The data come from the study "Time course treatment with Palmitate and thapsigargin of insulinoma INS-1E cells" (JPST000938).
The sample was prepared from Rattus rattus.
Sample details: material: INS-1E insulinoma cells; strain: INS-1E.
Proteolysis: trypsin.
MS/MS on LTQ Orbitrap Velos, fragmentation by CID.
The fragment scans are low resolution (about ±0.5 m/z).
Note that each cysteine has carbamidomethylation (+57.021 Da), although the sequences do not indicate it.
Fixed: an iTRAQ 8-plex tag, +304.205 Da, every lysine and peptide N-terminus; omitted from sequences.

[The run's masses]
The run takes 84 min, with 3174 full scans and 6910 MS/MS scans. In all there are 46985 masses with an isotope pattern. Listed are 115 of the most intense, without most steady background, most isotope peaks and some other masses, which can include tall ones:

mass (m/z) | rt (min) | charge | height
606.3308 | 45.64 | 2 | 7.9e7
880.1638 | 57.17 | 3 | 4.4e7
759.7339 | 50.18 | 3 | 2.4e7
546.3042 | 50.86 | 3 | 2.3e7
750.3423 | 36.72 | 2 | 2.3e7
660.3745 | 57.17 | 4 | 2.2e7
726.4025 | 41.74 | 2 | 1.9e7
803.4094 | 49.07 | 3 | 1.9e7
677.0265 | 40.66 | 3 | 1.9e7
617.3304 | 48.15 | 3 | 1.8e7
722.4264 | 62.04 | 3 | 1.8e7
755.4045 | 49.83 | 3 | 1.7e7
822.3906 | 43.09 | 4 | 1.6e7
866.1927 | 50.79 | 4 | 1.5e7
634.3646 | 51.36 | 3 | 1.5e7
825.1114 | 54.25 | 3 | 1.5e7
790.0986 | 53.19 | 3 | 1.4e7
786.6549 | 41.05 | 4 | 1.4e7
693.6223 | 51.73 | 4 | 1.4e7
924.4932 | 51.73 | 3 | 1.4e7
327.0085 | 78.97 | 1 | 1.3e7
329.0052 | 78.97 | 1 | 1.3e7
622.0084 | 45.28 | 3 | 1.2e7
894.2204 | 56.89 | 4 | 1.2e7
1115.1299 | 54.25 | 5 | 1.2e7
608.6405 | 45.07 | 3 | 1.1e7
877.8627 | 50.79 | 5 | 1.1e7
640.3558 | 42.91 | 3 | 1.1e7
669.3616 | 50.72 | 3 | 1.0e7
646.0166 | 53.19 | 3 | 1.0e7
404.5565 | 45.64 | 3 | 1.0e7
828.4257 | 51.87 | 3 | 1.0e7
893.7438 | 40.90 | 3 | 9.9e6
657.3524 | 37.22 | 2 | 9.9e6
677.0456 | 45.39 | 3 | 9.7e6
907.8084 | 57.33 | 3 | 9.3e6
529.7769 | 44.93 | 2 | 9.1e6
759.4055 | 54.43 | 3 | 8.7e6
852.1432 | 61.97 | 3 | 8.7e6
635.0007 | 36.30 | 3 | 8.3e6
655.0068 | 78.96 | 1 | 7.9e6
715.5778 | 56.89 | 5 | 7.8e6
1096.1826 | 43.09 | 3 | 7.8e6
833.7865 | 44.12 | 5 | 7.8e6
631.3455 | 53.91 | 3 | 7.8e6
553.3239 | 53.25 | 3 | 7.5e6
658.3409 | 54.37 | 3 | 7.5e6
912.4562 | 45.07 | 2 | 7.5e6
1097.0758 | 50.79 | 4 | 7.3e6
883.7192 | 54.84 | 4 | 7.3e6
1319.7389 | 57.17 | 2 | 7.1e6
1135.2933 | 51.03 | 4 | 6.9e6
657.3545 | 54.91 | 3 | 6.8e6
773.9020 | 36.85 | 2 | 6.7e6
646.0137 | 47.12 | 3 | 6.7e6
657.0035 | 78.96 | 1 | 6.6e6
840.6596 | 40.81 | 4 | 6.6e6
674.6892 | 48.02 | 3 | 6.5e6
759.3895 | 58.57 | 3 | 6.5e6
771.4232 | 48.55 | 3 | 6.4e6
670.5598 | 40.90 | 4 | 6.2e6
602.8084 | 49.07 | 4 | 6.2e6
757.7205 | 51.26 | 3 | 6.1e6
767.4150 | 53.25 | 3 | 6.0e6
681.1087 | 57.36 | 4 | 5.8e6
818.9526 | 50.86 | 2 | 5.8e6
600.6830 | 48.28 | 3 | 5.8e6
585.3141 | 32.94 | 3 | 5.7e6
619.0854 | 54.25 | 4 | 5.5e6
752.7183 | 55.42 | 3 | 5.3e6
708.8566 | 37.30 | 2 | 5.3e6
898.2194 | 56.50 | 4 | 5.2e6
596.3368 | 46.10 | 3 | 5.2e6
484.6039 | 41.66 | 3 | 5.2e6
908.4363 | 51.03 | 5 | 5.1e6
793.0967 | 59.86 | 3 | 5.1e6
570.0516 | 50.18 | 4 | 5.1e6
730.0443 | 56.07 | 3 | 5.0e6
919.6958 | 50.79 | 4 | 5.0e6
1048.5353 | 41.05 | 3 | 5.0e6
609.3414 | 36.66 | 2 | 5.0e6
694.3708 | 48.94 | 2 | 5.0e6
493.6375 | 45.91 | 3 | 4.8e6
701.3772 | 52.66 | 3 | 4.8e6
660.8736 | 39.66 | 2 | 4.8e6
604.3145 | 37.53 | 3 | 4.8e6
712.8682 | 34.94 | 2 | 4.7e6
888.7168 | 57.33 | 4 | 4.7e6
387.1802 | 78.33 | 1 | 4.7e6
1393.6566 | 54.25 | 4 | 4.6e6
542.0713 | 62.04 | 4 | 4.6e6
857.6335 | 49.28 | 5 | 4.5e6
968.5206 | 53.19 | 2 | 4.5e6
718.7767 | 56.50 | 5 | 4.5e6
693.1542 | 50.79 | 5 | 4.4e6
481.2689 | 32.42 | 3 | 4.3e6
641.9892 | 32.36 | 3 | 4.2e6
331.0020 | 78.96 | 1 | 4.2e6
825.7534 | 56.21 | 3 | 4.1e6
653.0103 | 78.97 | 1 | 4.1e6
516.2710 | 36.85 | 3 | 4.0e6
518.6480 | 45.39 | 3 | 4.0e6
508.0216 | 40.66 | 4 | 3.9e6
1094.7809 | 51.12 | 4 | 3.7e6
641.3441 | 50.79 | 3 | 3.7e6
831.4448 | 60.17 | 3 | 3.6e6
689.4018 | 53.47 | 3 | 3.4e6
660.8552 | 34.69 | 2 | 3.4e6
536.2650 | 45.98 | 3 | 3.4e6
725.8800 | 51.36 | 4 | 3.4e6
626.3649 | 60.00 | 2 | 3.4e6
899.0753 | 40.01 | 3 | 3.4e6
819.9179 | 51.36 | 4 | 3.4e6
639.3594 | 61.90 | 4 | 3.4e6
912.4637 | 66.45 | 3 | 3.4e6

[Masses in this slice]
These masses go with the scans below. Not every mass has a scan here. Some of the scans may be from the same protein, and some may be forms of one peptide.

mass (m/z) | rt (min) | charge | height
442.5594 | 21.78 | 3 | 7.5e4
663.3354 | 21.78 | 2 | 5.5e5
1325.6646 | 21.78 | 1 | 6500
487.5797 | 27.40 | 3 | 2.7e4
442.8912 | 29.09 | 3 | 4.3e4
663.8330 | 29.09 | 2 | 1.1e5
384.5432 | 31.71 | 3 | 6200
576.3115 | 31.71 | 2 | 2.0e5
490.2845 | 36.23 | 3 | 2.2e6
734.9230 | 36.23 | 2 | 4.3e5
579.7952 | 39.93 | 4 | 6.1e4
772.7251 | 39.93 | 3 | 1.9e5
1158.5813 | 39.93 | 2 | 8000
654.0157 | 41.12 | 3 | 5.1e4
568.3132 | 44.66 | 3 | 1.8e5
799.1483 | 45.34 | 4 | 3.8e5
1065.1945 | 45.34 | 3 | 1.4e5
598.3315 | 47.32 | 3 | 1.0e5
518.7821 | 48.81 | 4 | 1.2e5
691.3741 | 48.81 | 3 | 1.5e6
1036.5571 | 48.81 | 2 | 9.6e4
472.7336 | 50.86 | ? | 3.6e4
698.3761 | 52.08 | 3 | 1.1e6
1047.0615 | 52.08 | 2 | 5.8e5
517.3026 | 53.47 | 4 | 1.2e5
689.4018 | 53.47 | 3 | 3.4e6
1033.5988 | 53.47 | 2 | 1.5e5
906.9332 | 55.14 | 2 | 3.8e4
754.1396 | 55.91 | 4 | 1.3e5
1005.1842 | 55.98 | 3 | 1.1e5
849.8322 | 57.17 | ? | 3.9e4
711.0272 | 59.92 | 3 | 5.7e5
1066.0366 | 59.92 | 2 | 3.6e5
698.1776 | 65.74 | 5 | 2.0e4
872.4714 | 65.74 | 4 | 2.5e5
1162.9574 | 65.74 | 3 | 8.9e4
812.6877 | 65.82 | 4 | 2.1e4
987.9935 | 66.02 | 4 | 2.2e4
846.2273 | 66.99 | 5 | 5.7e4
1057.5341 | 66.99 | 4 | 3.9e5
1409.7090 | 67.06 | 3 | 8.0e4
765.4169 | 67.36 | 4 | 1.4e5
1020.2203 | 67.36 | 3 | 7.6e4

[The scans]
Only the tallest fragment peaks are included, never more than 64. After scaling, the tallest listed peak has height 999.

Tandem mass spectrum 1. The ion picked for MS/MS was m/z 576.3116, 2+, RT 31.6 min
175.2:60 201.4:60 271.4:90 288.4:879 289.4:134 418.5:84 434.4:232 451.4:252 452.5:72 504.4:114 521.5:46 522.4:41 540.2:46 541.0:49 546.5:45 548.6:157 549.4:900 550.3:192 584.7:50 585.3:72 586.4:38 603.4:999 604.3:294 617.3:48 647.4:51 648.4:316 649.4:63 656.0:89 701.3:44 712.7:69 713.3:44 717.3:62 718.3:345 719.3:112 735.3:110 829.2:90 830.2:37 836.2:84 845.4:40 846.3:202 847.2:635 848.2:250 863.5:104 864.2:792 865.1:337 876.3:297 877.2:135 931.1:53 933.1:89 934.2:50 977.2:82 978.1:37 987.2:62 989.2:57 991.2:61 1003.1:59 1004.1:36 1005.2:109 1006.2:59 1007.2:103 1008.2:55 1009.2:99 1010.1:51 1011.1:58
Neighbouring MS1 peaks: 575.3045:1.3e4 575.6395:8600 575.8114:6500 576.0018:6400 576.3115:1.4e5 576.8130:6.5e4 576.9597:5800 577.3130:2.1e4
Interpreted peaks:
175.2 y1 +R
288.4 y2 +L
504.4 y4 +SE
603.4 y5 +V
718.3 y6 +D
434.4 b1 +E
549.4 b2 +D
648.4 b3 +V
735.3 b4 +S
864.2 b5 +E
271.4 y2-NH3
585.3 y5-H2O
521.5 a2
550.3 b2 isotope
604.3 y5 isotope
649.4 b3 isotope
719.3 y6 isotope
865.1 b5 isotope
Interpretation: EDVSELR (99%)
Protein: Mediator of RNA polymerase II transcription subunit 28 (Med28, P68943, Rattus norvegicus)

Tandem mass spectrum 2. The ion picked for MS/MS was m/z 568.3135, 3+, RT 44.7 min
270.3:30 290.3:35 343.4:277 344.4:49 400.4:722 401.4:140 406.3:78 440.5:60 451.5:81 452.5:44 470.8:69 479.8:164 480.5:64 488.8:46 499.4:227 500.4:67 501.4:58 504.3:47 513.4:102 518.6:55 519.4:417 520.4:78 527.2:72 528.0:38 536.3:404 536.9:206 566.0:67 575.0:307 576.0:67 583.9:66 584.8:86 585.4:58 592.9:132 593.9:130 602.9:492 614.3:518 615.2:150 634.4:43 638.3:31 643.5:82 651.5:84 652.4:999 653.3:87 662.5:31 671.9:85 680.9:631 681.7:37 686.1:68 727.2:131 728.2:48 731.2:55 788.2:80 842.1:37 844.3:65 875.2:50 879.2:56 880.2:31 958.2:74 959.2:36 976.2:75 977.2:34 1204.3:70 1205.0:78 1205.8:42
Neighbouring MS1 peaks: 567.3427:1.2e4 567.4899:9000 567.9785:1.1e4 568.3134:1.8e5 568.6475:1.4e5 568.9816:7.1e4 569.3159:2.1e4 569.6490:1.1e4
Interpreted peaks:
343.4 y3 +PAR
400.4 y4 +G
499.4 y5 +V
614.3 y6 +D
727.2 y7 +L
592.9 y12++
406.3 b1 +T
519.4 b2 +L
788.2 b5 +PDG
488.8 b7++ +ST
602.9 b9++ +LD
652.4 b10++ +V
680.9 b11++ +G
479.8 b7-H2O++
536.3 b8-H2O++
643.5 b10-H2O++
671.9 b11-H2O++
401.4 y4 isotope
500.4 y5 isotope
520.4 b2 isotope
615.2 y6 isotope
728.2 y7 isotope
Interpretation: TLPDGSTLDVGPAR (99%)
Protein: Beta-centractin (Actr1b, B2RYJ7, Rattus norvegicus)

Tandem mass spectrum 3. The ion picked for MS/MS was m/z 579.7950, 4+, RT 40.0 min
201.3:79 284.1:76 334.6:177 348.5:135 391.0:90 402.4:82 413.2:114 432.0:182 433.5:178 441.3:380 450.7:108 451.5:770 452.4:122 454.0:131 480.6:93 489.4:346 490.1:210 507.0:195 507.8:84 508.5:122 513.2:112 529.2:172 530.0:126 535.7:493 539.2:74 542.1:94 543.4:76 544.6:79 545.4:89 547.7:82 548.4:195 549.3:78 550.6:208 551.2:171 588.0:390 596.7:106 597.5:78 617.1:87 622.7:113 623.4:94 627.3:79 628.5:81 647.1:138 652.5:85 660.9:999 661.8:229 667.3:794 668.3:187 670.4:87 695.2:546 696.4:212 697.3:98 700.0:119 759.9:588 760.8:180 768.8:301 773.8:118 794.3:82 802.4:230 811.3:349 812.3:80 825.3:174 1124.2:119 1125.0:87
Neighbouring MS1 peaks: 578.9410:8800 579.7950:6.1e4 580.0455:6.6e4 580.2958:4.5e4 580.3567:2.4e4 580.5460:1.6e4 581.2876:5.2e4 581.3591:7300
Interpreted peaks:
451.5 y1 +K
284.1 y2++ +D
391.0 y4++ +LT
670.4 y9++
811.3 y12++ +PNA
433.5 b1 +Q
489.4 b6++
660.9 b9++ +M[+15.9949]PV
768.8 b11++ +SE
759.9 b11-H2O++
548.4 b2 or y7++
667.3 a3 or y3
695.2 b3 or b10-H2O++
452.4 y1 isotope
Interpretation: QDM[+15.9949]PNAM[+15.9949]PVSELTDK (99%)
Protein: ADP-ribosylation factor 5 (Arf5, P84083, Rattus norvegicus)

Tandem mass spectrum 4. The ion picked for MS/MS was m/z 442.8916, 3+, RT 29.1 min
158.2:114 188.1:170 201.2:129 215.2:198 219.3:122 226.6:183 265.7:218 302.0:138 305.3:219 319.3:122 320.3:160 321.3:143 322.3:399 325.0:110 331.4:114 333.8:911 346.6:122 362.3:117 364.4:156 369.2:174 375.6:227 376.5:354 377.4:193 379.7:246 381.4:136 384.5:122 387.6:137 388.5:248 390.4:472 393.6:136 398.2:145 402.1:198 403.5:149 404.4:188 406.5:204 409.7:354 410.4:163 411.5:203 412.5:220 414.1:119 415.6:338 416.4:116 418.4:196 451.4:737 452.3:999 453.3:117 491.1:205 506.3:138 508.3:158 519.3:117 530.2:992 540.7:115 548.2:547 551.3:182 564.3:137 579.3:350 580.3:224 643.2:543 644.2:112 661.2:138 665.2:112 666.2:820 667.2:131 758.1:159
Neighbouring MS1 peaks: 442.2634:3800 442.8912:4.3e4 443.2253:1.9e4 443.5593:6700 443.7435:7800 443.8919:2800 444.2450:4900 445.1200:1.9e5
Interpreted peaks:
491.1 y5
661.2 y7 +LG
331.4 y7++
452.3 b1 +M[+15.9949]
551.3 b2 +V
666.2 b3 +D
409.7 b5-H2O++
548.2 y6 or b8++
453.3 b1 isotope
667.2 b3 isotope
Interpretation: M[+15.9949]VDLGSGDGR (99%)
Protein: Adenine nucleotide translocase lysine methyltransferase (Antkmt, A6HD52, Rattus norvegicus)

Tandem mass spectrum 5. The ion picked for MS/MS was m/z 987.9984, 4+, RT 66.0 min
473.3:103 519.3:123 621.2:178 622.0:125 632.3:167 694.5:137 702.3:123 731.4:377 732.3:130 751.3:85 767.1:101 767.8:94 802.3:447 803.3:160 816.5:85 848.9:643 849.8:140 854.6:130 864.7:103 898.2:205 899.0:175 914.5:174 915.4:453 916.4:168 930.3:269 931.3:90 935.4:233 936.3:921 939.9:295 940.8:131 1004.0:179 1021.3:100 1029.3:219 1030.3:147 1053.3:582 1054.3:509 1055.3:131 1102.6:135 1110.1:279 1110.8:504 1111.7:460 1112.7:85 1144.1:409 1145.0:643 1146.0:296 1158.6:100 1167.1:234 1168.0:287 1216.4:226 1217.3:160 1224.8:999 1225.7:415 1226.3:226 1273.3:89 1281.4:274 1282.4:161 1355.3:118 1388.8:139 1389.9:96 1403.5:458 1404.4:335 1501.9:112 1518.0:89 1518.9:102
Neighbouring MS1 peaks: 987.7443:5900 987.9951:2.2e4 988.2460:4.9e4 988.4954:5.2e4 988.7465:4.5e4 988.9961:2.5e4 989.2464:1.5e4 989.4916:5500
Interpreted peaks:
848.9 y11++
1053.3 y14++ +YM[+15.9949]V
1110.8 y15++ +N
1167.1 y16++ +L
1224.8 y17++ +D
1281.4 y18++ +I
854.6 y18+++
1403.5 y20++ +PF
1518.0 y22++ +ND
1144.1 y26+++
519.3 b2 +VD
632.3 b3 +I
731.4 b4 +V
802.3 b5 +A
915.4 b6 +I
1388.8 b10
1501.9 b11 +I
1004.0 b15++
732.3 b4 isotope
803.3 b5 isotope
916.4 b6 isotope
1389.9 b10 isotope
Interpretation: VDIVAINDPFIDLNYM[+15.9949]VYM[+15.9949]FQYDSTHGK (99%)
Protein: Glyceraldehyde-3-phosphate dehydrogenase (Gapdh, P04797, Rattus norvegicus)

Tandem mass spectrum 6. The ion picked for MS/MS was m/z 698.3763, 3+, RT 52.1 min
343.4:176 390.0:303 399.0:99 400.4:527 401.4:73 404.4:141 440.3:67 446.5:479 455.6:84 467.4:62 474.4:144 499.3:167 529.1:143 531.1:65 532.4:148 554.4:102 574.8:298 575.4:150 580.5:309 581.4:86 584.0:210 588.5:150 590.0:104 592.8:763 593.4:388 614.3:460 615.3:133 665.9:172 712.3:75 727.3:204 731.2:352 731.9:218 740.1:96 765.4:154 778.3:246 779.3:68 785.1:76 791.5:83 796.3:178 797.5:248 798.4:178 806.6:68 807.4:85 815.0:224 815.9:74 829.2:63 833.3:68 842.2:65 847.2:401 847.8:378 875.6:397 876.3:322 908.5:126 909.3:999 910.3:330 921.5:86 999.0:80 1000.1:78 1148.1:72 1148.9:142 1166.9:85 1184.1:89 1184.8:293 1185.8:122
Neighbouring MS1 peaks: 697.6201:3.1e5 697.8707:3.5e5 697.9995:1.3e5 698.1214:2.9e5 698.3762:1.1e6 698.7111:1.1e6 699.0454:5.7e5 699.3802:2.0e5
Compared with scan 2, the neutral mass is about 390.19 Da heavier. Shared peaks include that scan's y3, y4, y5, y6, y7 and y12++. Shifted by that mass, divided by the ion's charge: scan 2's b1 to 796.3 (b4 here), b2 to 909.3 (b5 here), b10++ to 847.2 (b13++ here), b11++ to 875.6 (b14++ here).
Interpreted peaks:
343.4 y3 +PAR
400.4 y4 +G
499.3 y5 +V
614.3 y6 +D
727.3 y7 +L
592.8 y12++
532.4 b2 +VQ
796.3 b4 +YT
909.3 b5 +L
590.0 b8++ +PDG
847.2 b13++
875.6 b14++ +G
778.3 b4-H2O
401.4 y4 isotope
615.3 y6 isotope
779.3 b4-H2O isotope
910.3 b5 isotope
Interpretation: VQYTLPDGSTLDVGPAR (99%)
Protein: Beta-centractin (Actr1b, B2RYJ7, Rattus norvegicus)

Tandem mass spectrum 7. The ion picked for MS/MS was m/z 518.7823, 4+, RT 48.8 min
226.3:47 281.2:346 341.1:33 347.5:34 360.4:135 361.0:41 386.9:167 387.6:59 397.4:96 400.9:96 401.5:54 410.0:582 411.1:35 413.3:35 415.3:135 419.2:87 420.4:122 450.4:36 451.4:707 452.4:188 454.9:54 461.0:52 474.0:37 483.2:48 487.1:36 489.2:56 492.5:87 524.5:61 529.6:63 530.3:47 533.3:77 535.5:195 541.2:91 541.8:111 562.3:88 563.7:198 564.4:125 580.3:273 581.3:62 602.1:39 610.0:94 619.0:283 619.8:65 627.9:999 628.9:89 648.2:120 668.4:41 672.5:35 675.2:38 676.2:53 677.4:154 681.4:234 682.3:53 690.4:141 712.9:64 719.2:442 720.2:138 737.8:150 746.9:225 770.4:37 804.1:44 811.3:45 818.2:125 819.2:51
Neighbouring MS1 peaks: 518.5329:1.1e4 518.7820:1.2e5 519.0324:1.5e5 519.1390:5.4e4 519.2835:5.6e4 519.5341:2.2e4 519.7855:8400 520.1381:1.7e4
Interpreted peaks:
451.4 y1 +K
580.3 y2 +E
563.7 y6++
627.9 y7++ +Q
677.4 y8++ +V
712.9 y9++ +A
770.4 y10++ +D
533.3 b2 +DI
648.2 b3 +D
719.2 b4 +A
410.0 b5++ +V
690.4 b9++
746.9 b10++ +L
562.3 y2-H2O
619.0 y7-H2O++
681.4 b9-H2O++
737.8 b10-H2O++
452.4 y1 isotope
581.3 y2 isotope
720.2 b4 isotope
Interpretation: DIDAVQTW[+31.9898]NLEK (85%) / anything else (15%)
Protein: Microtubule-actin cross-linking factor 1 (Macf1, D3ZHV2, Rattus norvegicus)

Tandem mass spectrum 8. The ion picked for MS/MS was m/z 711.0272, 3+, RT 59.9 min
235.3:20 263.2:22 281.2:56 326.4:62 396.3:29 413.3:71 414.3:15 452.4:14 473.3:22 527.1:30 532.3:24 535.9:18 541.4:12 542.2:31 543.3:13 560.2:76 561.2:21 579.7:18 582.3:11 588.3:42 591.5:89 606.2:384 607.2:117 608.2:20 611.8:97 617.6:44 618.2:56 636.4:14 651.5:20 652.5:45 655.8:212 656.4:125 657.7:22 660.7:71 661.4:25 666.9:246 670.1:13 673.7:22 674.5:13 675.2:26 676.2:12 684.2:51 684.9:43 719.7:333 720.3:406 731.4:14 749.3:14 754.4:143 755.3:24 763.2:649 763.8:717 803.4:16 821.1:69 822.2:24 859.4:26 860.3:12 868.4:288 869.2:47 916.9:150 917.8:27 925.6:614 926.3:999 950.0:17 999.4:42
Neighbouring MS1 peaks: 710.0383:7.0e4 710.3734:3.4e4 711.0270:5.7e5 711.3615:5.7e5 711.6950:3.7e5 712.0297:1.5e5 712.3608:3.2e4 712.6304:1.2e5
Interpreted peaks:
281.2 y2 +FD
396.3 y3 +D
606.2 y5 +PL
591.5 b7++
655.8 b8++ +E
720.3 b10++ +GA
763.8 b11++ +S
926.3 b14++ +PLD
999.4 b15++ +F
588.3 y5-H2O
754.4 b11-H2O++
916.9 b14-H2O++
868.4 b13++ or a5
607.2 y5 isotope
Interpretation: FLALM[+15.9949]REEGASPLDFD (99%)
Protein: Vesicle-fusing ATPase (Nsf, Q9QUL6, Rattus norvegicus)

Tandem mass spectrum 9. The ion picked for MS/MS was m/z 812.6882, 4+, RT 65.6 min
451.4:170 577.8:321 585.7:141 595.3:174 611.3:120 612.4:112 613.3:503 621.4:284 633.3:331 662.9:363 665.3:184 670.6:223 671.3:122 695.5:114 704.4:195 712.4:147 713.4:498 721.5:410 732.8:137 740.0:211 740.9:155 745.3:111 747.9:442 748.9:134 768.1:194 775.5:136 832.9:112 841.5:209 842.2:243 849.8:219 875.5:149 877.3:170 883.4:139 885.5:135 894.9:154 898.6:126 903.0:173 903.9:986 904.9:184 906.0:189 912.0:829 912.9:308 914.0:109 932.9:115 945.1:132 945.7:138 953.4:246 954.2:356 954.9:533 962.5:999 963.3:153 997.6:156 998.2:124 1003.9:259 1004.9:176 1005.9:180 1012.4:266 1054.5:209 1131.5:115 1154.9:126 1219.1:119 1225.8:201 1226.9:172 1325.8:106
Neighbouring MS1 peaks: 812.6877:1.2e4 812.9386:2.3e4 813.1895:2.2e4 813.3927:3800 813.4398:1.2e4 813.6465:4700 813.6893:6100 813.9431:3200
Interpreted peaks:
451.4 y1 +K
595.3 y3 +GS
747.9 y12++
883.4 y15++ +EAA
912.0 y16++ +G
1012.4 y18++ +VT
633.3 b3 +TNL
1225.8 b8
842.2 b13++
877.3 b14++ +A
906.0 b15++ +G
998.2 b17++ +LA
1054.5 b18++ +L
662.9 y10++ or b9++
962.5 y17++ or b16++
Interpretation: TNLYQDDAVTGEAAGLALGLVM[+31.9898]LGSK (35%) / anything else (65%)
Protein: 26S proteasome non-ATPase regulatory subunit 1 (Psmd1, O88761, Rattus norvegicus), if the peptide is right

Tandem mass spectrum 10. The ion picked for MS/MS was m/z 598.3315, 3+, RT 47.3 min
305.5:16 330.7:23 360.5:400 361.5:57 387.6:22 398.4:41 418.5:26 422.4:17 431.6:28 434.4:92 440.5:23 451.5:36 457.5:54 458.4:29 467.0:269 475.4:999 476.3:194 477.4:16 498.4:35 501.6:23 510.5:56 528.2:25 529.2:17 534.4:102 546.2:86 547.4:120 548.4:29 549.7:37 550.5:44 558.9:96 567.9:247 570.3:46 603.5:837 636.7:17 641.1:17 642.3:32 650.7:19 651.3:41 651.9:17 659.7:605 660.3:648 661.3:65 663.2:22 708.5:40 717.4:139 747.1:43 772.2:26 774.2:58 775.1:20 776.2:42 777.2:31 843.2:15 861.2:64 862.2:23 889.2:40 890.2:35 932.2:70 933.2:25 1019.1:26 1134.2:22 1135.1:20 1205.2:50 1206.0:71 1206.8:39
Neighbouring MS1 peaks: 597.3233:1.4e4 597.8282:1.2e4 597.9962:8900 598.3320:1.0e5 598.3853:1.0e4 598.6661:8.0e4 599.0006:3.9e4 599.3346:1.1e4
Interpreted peaks: no ion series assigned
Interpretation: no reliable match

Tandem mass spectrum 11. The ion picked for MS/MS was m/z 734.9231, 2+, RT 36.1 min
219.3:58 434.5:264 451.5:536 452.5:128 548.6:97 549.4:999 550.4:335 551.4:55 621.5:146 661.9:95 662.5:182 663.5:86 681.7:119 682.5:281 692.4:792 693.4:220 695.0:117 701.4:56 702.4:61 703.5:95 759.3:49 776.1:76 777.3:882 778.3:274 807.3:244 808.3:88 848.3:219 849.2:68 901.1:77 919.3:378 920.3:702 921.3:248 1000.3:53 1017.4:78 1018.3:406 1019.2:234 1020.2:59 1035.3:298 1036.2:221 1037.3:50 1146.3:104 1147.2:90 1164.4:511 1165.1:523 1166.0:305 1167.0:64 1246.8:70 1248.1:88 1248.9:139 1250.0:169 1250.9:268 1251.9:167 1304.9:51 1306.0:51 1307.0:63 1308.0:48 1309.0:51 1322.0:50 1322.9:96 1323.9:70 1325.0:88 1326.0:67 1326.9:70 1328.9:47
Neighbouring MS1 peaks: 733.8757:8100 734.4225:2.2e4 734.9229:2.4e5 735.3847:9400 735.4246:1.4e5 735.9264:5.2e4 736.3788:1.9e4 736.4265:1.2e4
Interpreted peaks:
451.5 y1 +K
621.5 y3 +AV
692.4 y4 +A
807.3 y5 +D
920.3 y6 +I
1035.3 y7 +D
549.4 b2 +ED
662.5 b3 +I
777.3 b4 +D
848.3 b5 +A
919.3 b6 +A
1018.3 b7 +V
1017.4 y7-H2O
759.3 b4-H2O
1000.3 b7-H2O
452.5 y1 isotope
663.5 b3 isotope
693.4 y4 isotope
778.3 b4 isotope
808.3 y5 isotope
849.2 b5 isotope
921.3 y6 isotope
1019.2 b7 isotope
1036.2 y7 isotope
Interpretation: EDIDAAVK (99%)
Protein: Bifunctional glutamate/proline--tRNA ligase (Eprs1, A0A8I6GJ92, Rattus norvegicus)

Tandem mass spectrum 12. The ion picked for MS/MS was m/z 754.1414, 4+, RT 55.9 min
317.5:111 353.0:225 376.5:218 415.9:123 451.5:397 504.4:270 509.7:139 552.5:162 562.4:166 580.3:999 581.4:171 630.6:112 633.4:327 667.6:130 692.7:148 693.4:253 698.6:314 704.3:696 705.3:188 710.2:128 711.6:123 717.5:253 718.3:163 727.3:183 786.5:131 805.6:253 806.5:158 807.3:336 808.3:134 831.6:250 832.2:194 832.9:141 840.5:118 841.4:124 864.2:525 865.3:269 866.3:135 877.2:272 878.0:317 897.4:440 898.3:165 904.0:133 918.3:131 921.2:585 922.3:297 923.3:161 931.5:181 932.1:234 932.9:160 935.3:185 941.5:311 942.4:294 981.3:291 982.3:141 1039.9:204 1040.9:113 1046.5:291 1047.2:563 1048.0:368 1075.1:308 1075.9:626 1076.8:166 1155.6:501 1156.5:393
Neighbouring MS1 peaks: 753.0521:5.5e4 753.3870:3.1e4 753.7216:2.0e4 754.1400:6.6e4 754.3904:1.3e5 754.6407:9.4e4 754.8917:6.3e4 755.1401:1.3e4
Interpreted peaks:
451.5 y1 +K
580.3 y2 +E
693.4 y3 +L
807.3 y4 +N
667.6 y9++
878.0 y13++
1047.2 y16++ +PLE
1075.9 y17++ +G
1155.6 y18++ +C
504.4 b2 +AQ
633.4 b3 +E
704.3 b4 +A
864.2 b5 +C
921.2 b6 +G
805.6 b12++
897.4 b14++ +AL
1039.9 b17++ +SVV
932.1 b15-H2O++
581.4 y2 isotope
705.3 b4 isotope
808.3 y4 isotope
865.3 b5 isotope
922.3 b6 isotope
Interpretation: AQEACGPLEM[+15.9949]DSALSVVQNLEK (99%)
Protein: Talin 1 (Tln1, G3V852, Rattus norvegicus)

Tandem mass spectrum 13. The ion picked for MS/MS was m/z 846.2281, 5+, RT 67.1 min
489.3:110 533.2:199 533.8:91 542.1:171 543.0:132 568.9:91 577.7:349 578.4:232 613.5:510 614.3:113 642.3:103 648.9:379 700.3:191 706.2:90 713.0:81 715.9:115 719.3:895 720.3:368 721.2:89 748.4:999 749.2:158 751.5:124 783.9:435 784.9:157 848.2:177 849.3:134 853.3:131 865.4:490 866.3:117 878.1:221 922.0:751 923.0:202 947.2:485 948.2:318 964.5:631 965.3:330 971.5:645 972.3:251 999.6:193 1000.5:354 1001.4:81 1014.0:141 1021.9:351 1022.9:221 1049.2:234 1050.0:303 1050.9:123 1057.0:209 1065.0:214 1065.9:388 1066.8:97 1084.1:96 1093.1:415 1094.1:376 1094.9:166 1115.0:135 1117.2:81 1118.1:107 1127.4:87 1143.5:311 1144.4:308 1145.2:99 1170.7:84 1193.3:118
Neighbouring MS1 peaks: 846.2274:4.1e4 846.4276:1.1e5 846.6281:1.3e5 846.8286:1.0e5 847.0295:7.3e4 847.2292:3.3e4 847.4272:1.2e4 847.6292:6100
Interpreted peaks:
719.3 y6
848.2 y7 +E
947.2 y8 +V
715.9 y13++
964.5 y18++
1021.9 y19++ +D
1065.9 y20++ +S
1115.0 y21++ +V
1143.5 y22++ +G
1193.3 y23++ +V
706.2 b4
853.3 b5 +F
1093.1 b19++
720.3 y6 isotope
948.2 y8 isotope
Interpretation: ALCGFTEAAAQAAYLVGVSDPNSQAGQQGLVEPTQFAR (90%)
Protein: Talin 1 (Tln1, G3V852, Rattus norvegicus)

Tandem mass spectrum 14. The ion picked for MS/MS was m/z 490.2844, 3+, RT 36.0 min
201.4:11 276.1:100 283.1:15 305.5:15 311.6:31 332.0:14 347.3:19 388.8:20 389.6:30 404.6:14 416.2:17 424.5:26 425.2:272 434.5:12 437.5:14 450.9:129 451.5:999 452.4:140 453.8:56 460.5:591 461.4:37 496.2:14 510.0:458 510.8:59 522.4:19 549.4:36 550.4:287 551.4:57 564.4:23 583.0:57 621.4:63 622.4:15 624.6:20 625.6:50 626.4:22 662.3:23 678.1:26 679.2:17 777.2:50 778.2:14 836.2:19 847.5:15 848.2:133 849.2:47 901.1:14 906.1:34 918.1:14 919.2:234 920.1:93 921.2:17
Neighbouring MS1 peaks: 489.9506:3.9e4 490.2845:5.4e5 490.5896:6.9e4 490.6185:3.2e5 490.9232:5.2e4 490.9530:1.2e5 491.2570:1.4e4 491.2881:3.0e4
The same neutral mass as scan 11, at another charge and at about the same time. The peaks in common include that scan's b3, b4, b5, b6 and y3.
Interpreted peaks:
550.4 y2 +VK
276.1 y2++
621.4 y3 +A
662.3 b3 +EDI
777.2 b4 +D
848.2 b5 +A
425.2 b5++
919.2 b6 +A
510.0 b7++ +V
450.9 y1 or b6-H2O++
460.5 y6++ or b6++
551.4 y2 isotope
622.4 y3 isotope
778.2 b4 isotope
849.2 b5 isotope
920.1 b6 isotope
Interpretation: EDIDAAVK (99%)
Protein: Bifunctional glutamate/proline--tRNA ligase (Eprs1, A0A8I6GJ92, Rattus norvegicus)

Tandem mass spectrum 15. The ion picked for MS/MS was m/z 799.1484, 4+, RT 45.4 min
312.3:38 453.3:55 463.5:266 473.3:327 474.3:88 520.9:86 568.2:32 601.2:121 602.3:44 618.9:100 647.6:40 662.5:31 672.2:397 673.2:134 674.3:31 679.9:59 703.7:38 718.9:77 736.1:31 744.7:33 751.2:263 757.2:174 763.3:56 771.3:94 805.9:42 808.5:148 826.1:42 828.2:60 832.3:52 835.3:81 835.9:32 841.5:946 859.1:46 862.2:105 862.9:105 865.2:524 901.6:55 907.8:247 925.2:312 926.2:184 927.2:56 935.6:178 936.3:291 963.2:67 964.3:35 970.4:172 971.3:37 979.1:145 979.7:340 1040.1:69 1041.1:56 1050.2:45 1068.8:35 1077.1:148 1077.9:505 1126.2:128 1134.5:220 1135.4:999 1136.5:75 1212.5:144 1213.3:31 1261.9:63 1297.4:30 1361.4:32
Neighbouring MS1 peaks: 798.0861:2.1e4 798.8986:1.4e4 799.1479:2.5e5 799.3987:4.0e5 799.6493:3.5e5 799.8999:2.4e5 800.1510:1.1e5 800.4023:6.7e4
Interpreted peaks:
473.3 y4
601.2 y5 +Q
672.2 y6 +A
771.3 y7 +V
828.2 y8 +G
925.2 y9 +P
463.5 y9++
520.9 y10++ +D
618.9 y12++ +PV
662.5 y13++ +S
736.1 y14++ +M[+15.9949]
862.2 b13++
936.3 b14++ +M[+15.9949]
979.7 b15++ +S
1077.9 b17++ +PV
1135.4 b18++ +D
1212.5 b20++ +PG
1361.4 b23++ +VAQ
970.4 b15-H2O++
1126.2 b18-H2O++
474.3 y4 isotope
602.3 y5 isotope
673.2 y6 isotope
926.2 y9 isotope
Interpretation: ELLTSDSPPHNDIM[+15.9949]SPVDPGVAQPNSR (99%)
Protein: Forkhead box protein O1 (Foxo1, G3V7R4, Rattus norvegicus)

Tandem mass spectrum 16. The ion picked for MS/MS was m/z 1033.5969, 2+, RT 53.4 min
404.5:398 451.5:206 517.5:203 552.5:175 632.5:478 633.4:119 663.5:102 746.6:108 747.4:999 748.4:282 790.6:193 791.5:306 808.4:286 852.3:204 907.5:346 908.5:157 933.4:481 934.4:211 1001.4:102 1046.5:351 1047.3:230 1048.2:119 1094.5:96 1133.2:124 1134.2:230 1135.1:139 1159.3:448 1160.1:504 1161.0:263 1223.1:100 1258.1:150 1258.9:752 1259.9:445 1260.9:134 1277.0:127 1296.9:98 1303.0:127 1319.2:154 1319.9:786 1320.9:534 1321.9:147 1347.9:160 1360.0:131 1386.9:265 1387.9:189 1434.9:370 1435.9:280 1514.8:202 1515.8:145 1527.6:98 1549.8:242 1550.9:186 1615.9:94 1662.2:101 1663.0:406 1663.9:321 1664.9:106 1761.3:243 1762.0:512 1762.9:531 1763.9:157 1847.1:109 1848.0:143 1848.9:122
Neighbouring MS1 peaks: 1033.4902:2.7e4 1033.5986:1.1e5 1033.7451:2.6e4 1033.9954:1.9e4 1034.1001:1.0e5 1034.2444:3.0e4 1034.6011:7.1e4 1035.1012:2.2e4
Interpreted peaks:
451.5 y1 +K
552.5 y2 +T
808.4 y4 +QQ
907.5 y5 +V
1319.9 y9
1434.9 y10 +D
1549.8 y11 +D
1663.0 y12 +L
404.5 b1 +V
517.5 b2 +L
632.5 b3 +D
747.4 b4 +D
933.4 b6 +GE
1046.5 b7 +L
1258.9 b9 +LV
1386.9 b10 +Q
1514.8 b11 +Q
1615.9 b12 +T
663.5 y3-NH3
790.6 y4-H2O
791.5 y4-NH3
633.4 b3 isotope
748.4 b4 isotope
908.5 y5 isotope
934.4 b6 isotope
1047.3 b7 isotope
1259.9 b9 isotope
1320.9 y9 isotope
1387.9 b10 isotope
1435.9 y10 isotope
1515.8 b11 isotope
1550.9 y11 isotope
1663.9 y12 isotope
Interpretation: VLDDGELLVQQTK (99%)
Protein: Vesicle-fusing ATPase (Nsf, Q9QUL6, Rattus norvegicus)

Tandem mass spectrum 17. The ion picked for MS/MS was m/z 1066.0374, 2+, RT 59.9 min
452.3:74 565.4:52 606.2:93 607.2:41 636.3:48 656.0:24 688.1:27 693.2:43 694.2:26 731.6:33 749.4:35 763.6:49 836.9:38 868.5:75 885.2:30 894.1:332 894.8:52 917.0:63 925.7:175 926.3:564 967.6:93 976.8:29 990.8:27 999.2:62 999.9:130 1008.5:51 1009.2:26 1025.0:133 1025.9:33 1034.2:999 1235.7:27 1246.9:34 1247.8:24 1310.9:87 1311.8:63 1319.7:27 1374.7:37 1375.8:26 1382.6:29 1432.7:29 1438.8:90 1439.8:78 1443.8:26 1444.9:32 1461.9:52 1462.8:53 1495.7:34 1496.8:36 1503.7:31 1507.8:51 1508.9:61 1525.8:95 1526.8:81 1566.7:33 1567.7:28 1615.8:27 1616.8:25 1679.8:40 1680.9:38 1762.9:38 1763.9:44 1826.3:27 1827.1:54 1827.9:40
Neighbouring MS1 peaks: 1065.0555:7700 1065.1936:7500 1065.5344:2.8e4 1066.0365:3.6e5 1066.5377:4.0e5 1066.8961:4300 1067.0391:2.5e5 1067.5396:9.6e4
Interpreted peaks:
606.2 y5
693.2 y6 +S
1235.7 y11
1382.6 y12 +M[+15.9949]
1495.7 y13 +L
1566.7 y14 +A
1679.8 y15 +L
452.3 b1 +F
565.4 b2 +L
636.3 b3 +A
749.4 b4 +L
1310.9 b8
1438.8 b10 +GA
1525.8 b11 +S
926.3 b14++ +PLD
999.9 b15++ +F
731.6 b4-H2O
1507.8 b11-H2O
1508.9 b11-NH3
607.2 y5 isotope
1311.8 b8 isotope
1439.8 b10 isotope
1496.8 y13 isotope
1526.8 b11 isotope
1567.7 y14 isotope
1680.9 y15 isotope
Interpretation: FLALM[+15.9949]REEGASPLDFD (99%)
Protein: Vesicle-fusing ATPase (Nsf, Q9QUL6, Rattus norvegicus)

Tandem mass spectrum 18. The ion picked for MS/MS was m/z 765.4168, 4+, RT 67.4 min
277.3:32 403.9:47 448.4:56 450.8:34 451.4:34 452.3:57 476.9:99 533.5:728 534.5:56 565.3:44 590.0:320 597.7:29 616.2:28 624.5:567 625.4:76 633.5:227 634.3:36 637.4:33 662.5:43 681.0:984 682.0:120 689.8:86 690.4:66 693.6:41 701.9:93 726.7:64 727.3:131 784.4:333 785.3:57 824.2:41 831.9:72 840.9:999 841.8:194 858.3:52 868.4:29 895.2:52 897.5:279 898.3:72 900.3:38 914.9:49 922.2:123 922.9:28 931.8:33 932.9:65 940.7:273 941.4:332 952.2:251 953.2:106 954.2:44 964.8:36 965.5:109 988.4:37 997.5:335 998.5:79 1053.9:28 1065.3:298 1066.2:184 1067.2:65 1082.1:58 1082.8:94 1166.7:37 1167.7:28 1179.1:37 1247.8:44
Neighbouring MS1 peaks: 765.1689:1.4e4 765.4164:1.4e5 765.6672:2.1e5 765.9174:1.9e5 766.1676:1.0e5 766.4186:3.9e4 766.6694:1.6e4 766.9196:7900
Interpreted peaks:
727.3 y3 +KEF
597.7 y7++
726.7 y9++ +EE
784.4 y10++ +D
840.9 y11++ +L
897.5 y12++ +L
941.4 y13++ +S
1053.9 y15++ +II
1082.8 y16++ +G
824.2 b5
895.2 b6 +A
952.2 b7 +G
689.8 b11++
868.4 b14++ +LDE
681.0 b11-H2O++
533.5 y6++ or b8++
997.5 y14++ or b16++
1065.3 b8 or y6
953.2 b7 isotope
Interpretation: M[+15.9949]ITSAAGIISLLDEEEPQLKEF (99%)
Protein: 26S proteasome non-ATPase regulatory subunit 1 (Psmd1, O88761, Rattus norvegicus)

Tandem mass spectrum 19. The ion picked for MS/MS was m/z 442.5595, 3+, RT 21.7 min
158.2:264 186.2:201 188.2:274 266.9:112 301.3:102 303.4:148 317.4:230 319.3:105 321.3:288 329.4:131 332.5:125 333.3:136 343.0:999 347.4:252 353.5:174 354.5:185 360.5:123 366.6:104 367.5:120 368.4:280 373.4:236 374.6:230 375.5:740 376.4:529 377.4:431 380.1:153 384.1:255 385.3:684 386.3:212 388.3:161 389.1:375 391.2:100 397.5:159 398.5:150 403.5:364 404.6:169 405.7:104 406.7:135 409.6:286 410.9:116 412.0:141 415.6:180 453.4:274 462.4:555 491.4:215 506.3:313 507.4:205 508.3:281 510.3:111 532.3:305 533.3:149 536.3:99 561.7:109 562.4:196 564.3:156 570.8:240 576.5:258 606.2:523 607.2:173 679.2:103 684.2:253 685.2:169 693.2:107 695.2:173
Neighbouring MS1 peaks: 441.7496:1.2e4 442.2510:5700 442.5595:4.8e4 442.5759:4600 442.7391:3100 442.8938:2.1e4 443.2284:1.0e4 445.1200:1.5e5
Interpreted peaks:
385.3 y3 +PIR
532.3 y4 +M[+15.9949]
266.9 y4++
317.4 y5++ +T
491.4 b2 +AD
606.2 b3 +D
347.4 b4++ +S
576.5 b8++
462.4 b6-H2O++
386.3 y3 isotope
607.2 b3 isotope
Interpretation: ADDSTM[+15.9949]PIR (99%)
Protein: Heterochromatin protein 1-binding protein 3 (Hp1bp3, Q6P747, Rattus norvegicus)

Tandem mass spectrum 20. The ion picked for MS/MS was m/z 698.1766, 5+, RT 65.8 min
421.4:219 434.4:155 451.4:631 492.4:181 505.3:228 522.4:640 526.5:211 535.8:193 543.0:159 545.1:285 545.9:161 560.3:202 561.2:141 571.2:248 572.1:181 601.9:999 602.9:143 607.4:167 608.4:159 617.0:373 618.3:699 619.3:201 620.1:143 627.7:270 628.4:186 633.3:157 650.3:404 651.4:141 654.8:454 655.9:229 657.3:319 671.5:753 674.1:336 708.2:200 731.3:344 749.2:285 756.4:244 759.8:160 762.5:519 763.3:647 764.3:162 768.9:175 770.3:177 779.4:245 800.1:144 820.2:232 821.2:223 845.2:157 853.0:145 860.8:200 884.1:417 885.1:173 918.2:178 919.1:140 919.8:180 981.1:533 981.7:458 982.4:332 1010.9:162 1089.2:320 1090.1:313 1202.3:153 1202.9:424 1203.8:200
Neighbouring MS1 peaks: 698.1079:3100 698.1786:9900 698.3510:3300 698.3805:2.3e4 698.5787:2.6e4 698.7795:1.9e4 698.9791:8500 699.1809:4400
Interpreted peaks:
451.4 y1 +K
522.4 y2 +A
650.3 y3 +Q
749.2 y4 +V
492.4 y6++ +YA
535.8 y7++ +S
820.2 y13++
981.7 y16++ +PPE
618.3 b3 +EAI
731.3 b4 +L
1010.9 b15++
633.3 y3-NH3
505.3 b2 or y2-NH3
619.3 b3 isotope
651.4 y3 isotope
Interpretation: EAILNDEIYCPPETAVLLASYAVQAK (99%)
Protein: Radixin (Rdx, Q5PQK5, Rattus norvegicus)

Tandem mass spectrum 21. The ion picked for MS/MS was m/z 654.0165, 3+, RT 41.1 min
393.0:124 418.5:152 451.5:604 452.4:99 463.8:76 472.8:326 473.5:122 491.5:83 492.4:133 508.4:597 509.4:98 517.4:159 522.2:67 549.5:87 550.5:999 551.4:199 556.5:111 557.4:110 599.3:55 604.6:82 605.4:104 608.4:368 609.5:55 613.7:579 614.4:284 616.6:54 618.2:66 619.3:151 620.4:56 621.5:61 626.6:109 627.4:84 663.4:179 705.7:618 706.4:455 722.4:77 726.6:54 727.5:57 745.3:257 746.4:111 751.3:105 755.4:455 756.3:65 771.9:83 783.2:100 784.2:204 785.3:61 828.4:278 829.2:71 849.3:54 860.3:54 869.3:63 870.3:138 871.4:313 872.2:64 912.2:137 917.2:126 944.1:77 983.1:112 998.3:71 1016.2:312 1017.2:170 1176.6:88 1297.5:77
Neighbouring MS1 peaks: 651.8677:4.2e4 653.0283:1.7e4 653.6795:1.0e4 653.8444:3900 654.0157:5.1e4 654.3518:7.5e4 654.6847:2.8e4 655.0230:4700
Interpreted peaks:
451.5 y1 +K
550.5 y2 +V
663.4 y3 +I
849.3 y5 +DA
783.2 b4
492.4 b6++ +EA
556.5 b7++ +Q
613.7 b8++ +D
1297.5 b9 +A
705.7 b10++ +I
755.4 b11++ +V
726.6 y10-H2O++
452.4 y1 isotope
551.4 y2 isotope
Interpretation: GEYEEAQDAIVK (85%) / anything else (15%)
Protein: DNA mismatch repair protein Msh2 (Msh2, P54275, Rattus norvegicus)

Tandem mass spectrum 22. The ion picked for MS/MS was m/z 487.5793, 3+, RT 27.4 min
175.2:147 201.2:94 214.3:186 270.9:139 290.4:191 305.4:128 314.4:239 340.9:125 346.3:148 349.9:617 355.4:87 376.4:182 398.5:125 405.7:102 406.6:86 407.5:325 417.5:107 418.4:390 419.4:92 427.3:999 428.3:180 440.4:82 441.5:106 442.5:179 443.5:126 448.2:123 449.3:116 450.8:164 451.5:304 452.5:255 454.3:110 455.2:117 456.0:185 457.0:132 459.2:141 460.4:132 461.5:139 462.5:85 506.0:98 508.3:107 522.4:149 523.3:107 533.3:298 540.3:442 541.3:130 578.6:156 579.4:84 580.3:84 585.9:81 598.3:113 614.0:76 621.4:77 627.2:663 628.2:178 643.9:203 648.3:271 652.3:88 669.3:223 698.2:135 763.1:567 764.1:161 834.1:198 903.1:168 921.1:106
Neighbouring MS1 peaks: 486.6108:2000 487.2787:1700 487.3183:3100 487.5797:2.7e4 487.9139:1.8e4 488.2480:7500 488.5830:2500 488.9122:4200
Interpreted peaks:
175.2 y1 +R
427.3 y3 +HD
214.3 y3++
540.3 y4 +I
270.9 y4++
627.2 y5 +S
314.4 y5++
698.2 y6 +A
349.9 y6++
407.5 y7++ +D
522.4 y9++ +DD
418.4 b1 +I
533.3 b2 +D
648.3 b3 +D
763.1 b4 +D
461.5 b6++ +AS
643.9 b9++ +IHD
419.4 b1 isotope
428.3 y3 isotope
541.3 y4 isotope
628.2 y5 isotope
764.1 b4 isotope
Interpretation: IDDDASIHDR (99%)
Protein: Protein timeless homolog (Timeless, Q9Z2Y1, Rattus norvegicus)

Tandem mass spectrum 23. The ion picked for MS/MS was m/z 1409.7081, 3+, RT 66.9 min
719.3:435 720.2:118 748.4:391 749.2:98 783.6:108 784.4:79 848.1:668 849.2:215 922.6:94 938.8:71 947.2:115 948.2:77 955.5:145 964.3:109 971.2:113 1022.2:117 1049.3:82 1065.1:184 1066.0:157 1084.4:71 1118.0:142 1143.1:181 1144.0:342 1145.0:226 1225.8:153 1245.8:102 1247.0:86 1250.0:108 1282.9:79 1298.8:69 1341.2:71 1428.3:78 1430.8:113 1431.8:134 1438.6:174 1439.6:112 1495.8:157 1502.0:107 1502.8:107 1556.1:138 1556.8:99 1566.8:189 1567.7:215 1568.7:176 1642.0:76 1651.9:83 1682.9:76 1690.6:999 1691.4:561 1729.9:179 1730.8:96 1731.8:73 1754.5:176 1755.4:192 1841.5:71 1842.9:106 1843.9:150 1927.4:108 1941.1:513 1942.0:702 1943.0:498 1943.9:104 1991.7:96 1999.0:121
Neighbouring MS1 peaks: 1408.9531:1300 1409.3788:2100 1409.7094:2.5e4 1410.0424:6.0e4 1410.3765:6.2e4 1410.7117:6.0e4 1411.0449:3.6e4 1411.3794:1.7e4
Same neutral mass as scan 13, at another charge and at about the same time. The peaks in common include that scan's y6, y19++ and y22++.
Interpreted peaks:
719.3 y6
1245.8 y11
1430.8 y13 +GQ
1022.2 y19++
1144.0 y22++ +GVS
1250.0 y24++ +LV
1502.0 y29++
1225.8 b9
1495.8 b12 +AQA
748.4 b12++
1566.8 b13 +A
1729.9 b14 +Y
1842.9 b15 +L
1942.0 b16 +V
1999.0 b17 +G
1556.1 b28++
1690.6 b31++ +GLV
1991.7 b36++
720.2 y6 isotope
1567.7 b13 isotope
1730.8 b14 isotope
1943.0 b16 isotope
Interpretation: ALCGFTEAAAQAAYLVGVSDPNSQAGQQGLVEPTQFAR (90%)
Protein: Talin 1 (Tln1, G3V852, Rattus norvegicus)

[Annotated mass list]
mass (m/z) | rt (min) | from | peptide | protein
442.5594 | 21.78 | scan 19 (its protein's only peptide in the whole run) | ADDSTM[+15.9949]PIR | Hp1bp3 (rests on one peptide)
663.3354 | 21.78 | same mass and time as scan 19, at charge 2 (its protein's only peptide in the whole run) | ADDSTM[+15.9949]PIR | Hp1bp3 (rests on one peptide)
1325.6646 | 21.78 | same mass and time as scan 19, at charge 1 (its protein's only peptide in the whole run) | ADDSTM[+15.9949]PIR | Hp1bp3 (rests on one peptide)
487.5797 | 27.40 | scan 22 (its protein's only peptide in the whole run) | IDDDASIHDR | Timeless (rests on one peptide)
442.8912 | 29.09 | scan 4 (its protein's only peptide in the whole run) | M[+15.9949]VDLGSGDGR | Antkmt (rests on one peptide)
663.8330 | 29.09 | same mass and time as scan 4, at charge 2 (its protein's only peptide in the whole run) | M[+15.9949]VDLGSGDGR | Antkmt (rests on one peptide)
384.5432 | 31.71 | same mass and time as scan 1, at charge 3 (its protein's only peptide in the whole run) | EDVSELR | Med28 (rests on one peptide)
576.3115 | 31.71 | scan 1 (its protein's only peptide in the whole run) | EDVSELR | Med28 (rests on one peptide)
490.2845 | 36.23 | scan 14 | EDIDAAVK | Eprs1
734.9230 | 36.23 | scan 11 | EDIDAAVK | Eprs1
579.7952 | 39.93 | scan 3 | QDM[+15.9949]PNAM[+15.9949]PVSELTDK | Arf5
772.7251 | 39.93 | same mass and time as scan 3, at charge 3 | QDM[+15.9949]PNAM[+15.9949]PVSELTDK | Arf5
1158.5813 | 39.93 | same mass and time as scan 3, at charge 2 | QDM[+15.9949]PNAM[+15.9949]PVSELTDK | Arf5
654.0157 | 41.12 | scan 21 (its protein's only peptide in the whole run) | GEYEEAQDAIVK | Msh2 (rests on one peptide)
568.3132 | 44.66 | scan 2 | TLPDGSTLDVGPAR | Actr1b
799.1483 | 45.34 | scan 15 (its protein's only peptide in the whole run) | ELLTSDSPPHNDIM[+15.9949]SPVDPGVAQPNSR | Foxo1 (rests on one peptide)
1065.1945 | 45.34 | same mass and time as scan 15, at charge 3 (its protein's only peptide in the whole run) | ELLTSDSPPHNDIM[+15.9949]SPVDPGVAQPNSR | Foxo1 (rests on one peptide)
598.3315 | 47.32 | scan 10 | unassigned | -
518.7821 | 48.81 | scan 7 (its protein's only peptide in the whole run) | DIDAVQTW[+31.9898]NLEK | Macf1 (rests on one peptide)
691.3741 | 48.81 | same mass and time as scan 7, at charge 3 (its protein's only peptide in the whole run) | DIDAVQTW[+31.9898]NLEK | Macf1 (rests on one peptide)
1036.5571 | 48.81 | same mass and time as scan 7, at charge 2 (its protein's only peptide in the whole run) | DIDAVQTW[+31.9898]NLEK | Macf1 (rests on one peptide)
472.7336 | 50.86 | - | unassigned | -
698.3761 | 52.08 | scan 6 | VQYTLPDGSTLDVGPAR | Actr1b
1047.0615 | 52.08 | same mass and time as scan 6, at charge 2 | VQYTLPDGSTLDVGPAR | Actr1b
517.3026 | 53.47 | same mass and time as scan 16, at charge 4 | VLDDGELLVQQTK | Nsf
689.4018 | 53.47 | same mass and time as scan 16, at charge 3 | VLDDGELLVQQTK | Nsf
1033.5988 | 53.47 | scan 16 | VLDDGELLVQQTK | Nsf
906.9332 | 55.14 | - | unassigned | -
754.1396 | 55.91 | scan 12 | AQEACGPLEM[+15.9949]DSALSVVQNLEK | Tln1
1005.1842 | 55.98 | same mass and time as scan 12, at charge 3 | AQEACGPLEM[+15.9949]DSALSVVQNLEK | Tln1
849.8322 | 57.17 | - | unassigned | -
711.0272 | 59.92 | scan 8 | FLALM[+15.9949]REEGASPLDFD | Nsf
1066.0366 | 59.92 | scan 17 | FLALM[+15.9949]REEGASPLDFD | Nsf
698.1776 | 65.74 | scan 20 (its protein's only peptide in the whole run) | EAILNDEIYCPPETAVLLASYAVQAK | Rdx (rests on one peptide)
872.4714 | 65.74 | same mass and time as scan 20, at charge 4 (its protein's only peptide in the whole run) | EAILNDEIYCPPETAVLLASYAVQAK | Rdx (rests on one peptide)
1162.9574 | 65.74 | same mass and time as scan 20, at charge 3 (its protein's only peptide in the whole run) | EAILNDEIYCPPETAVLLASYAVQAK | Rdx (rests on one peptide)
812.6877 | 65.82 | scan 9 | TNLYQDDAVTGEAAGLALGLVM[+31.9898]LGSK (only a guess) | Psmd1, if the peptide is right
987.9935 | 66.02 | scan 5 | VDIVAINDPFIDLNYM[+15.9949]VYM[+15.9949]FQYDSTHGK | Gapdh
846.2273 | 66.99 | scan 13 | ALCGFTEAAAQAAYLVGVSDPNSQAGQQGLVEPTQFAR | Tln1
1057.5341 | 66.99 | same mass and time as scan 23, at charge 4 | ALCGFTEAAAQAAYLVGVSDPNSQAGQQGLVEPTQFAR | Tln1
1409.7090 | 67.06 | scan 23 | ALCGFTEAAAQAAYLVGVSDPNSQAGQQGLVEPTQFAR | Tln1
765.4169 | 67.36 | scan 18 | M[+15.9949]ITSAAGIISLLDEEEPQLKEF | Psmd1
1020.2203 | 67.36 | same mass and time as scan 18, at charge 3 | M[+15.9949]ITSAAGIISLLDEEEPQLKEF | Psmd1

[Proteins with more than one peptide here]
- Scans 2 and 6: 2 peptides of Beta-centractin (Actr1b, B2RYJ7, Rattus norvegicus). These scans cover residues 239-255 of its 376 residues.
- Scans 8, 16 and 17: 2 peptides of Vesicle-fusing ATPase (Nsf, Q9QUL6, Rattus norvegicus). These scans cover residues 517-529 and 729-744 of its 744 residues.
- Scans 12, 13 and 23: 2 peptides of Talin 1 (Tln1, G3V852, Rattus norvegicus). These scans cover residues 1090-1111 and 1481-1518 of its 2590 residues.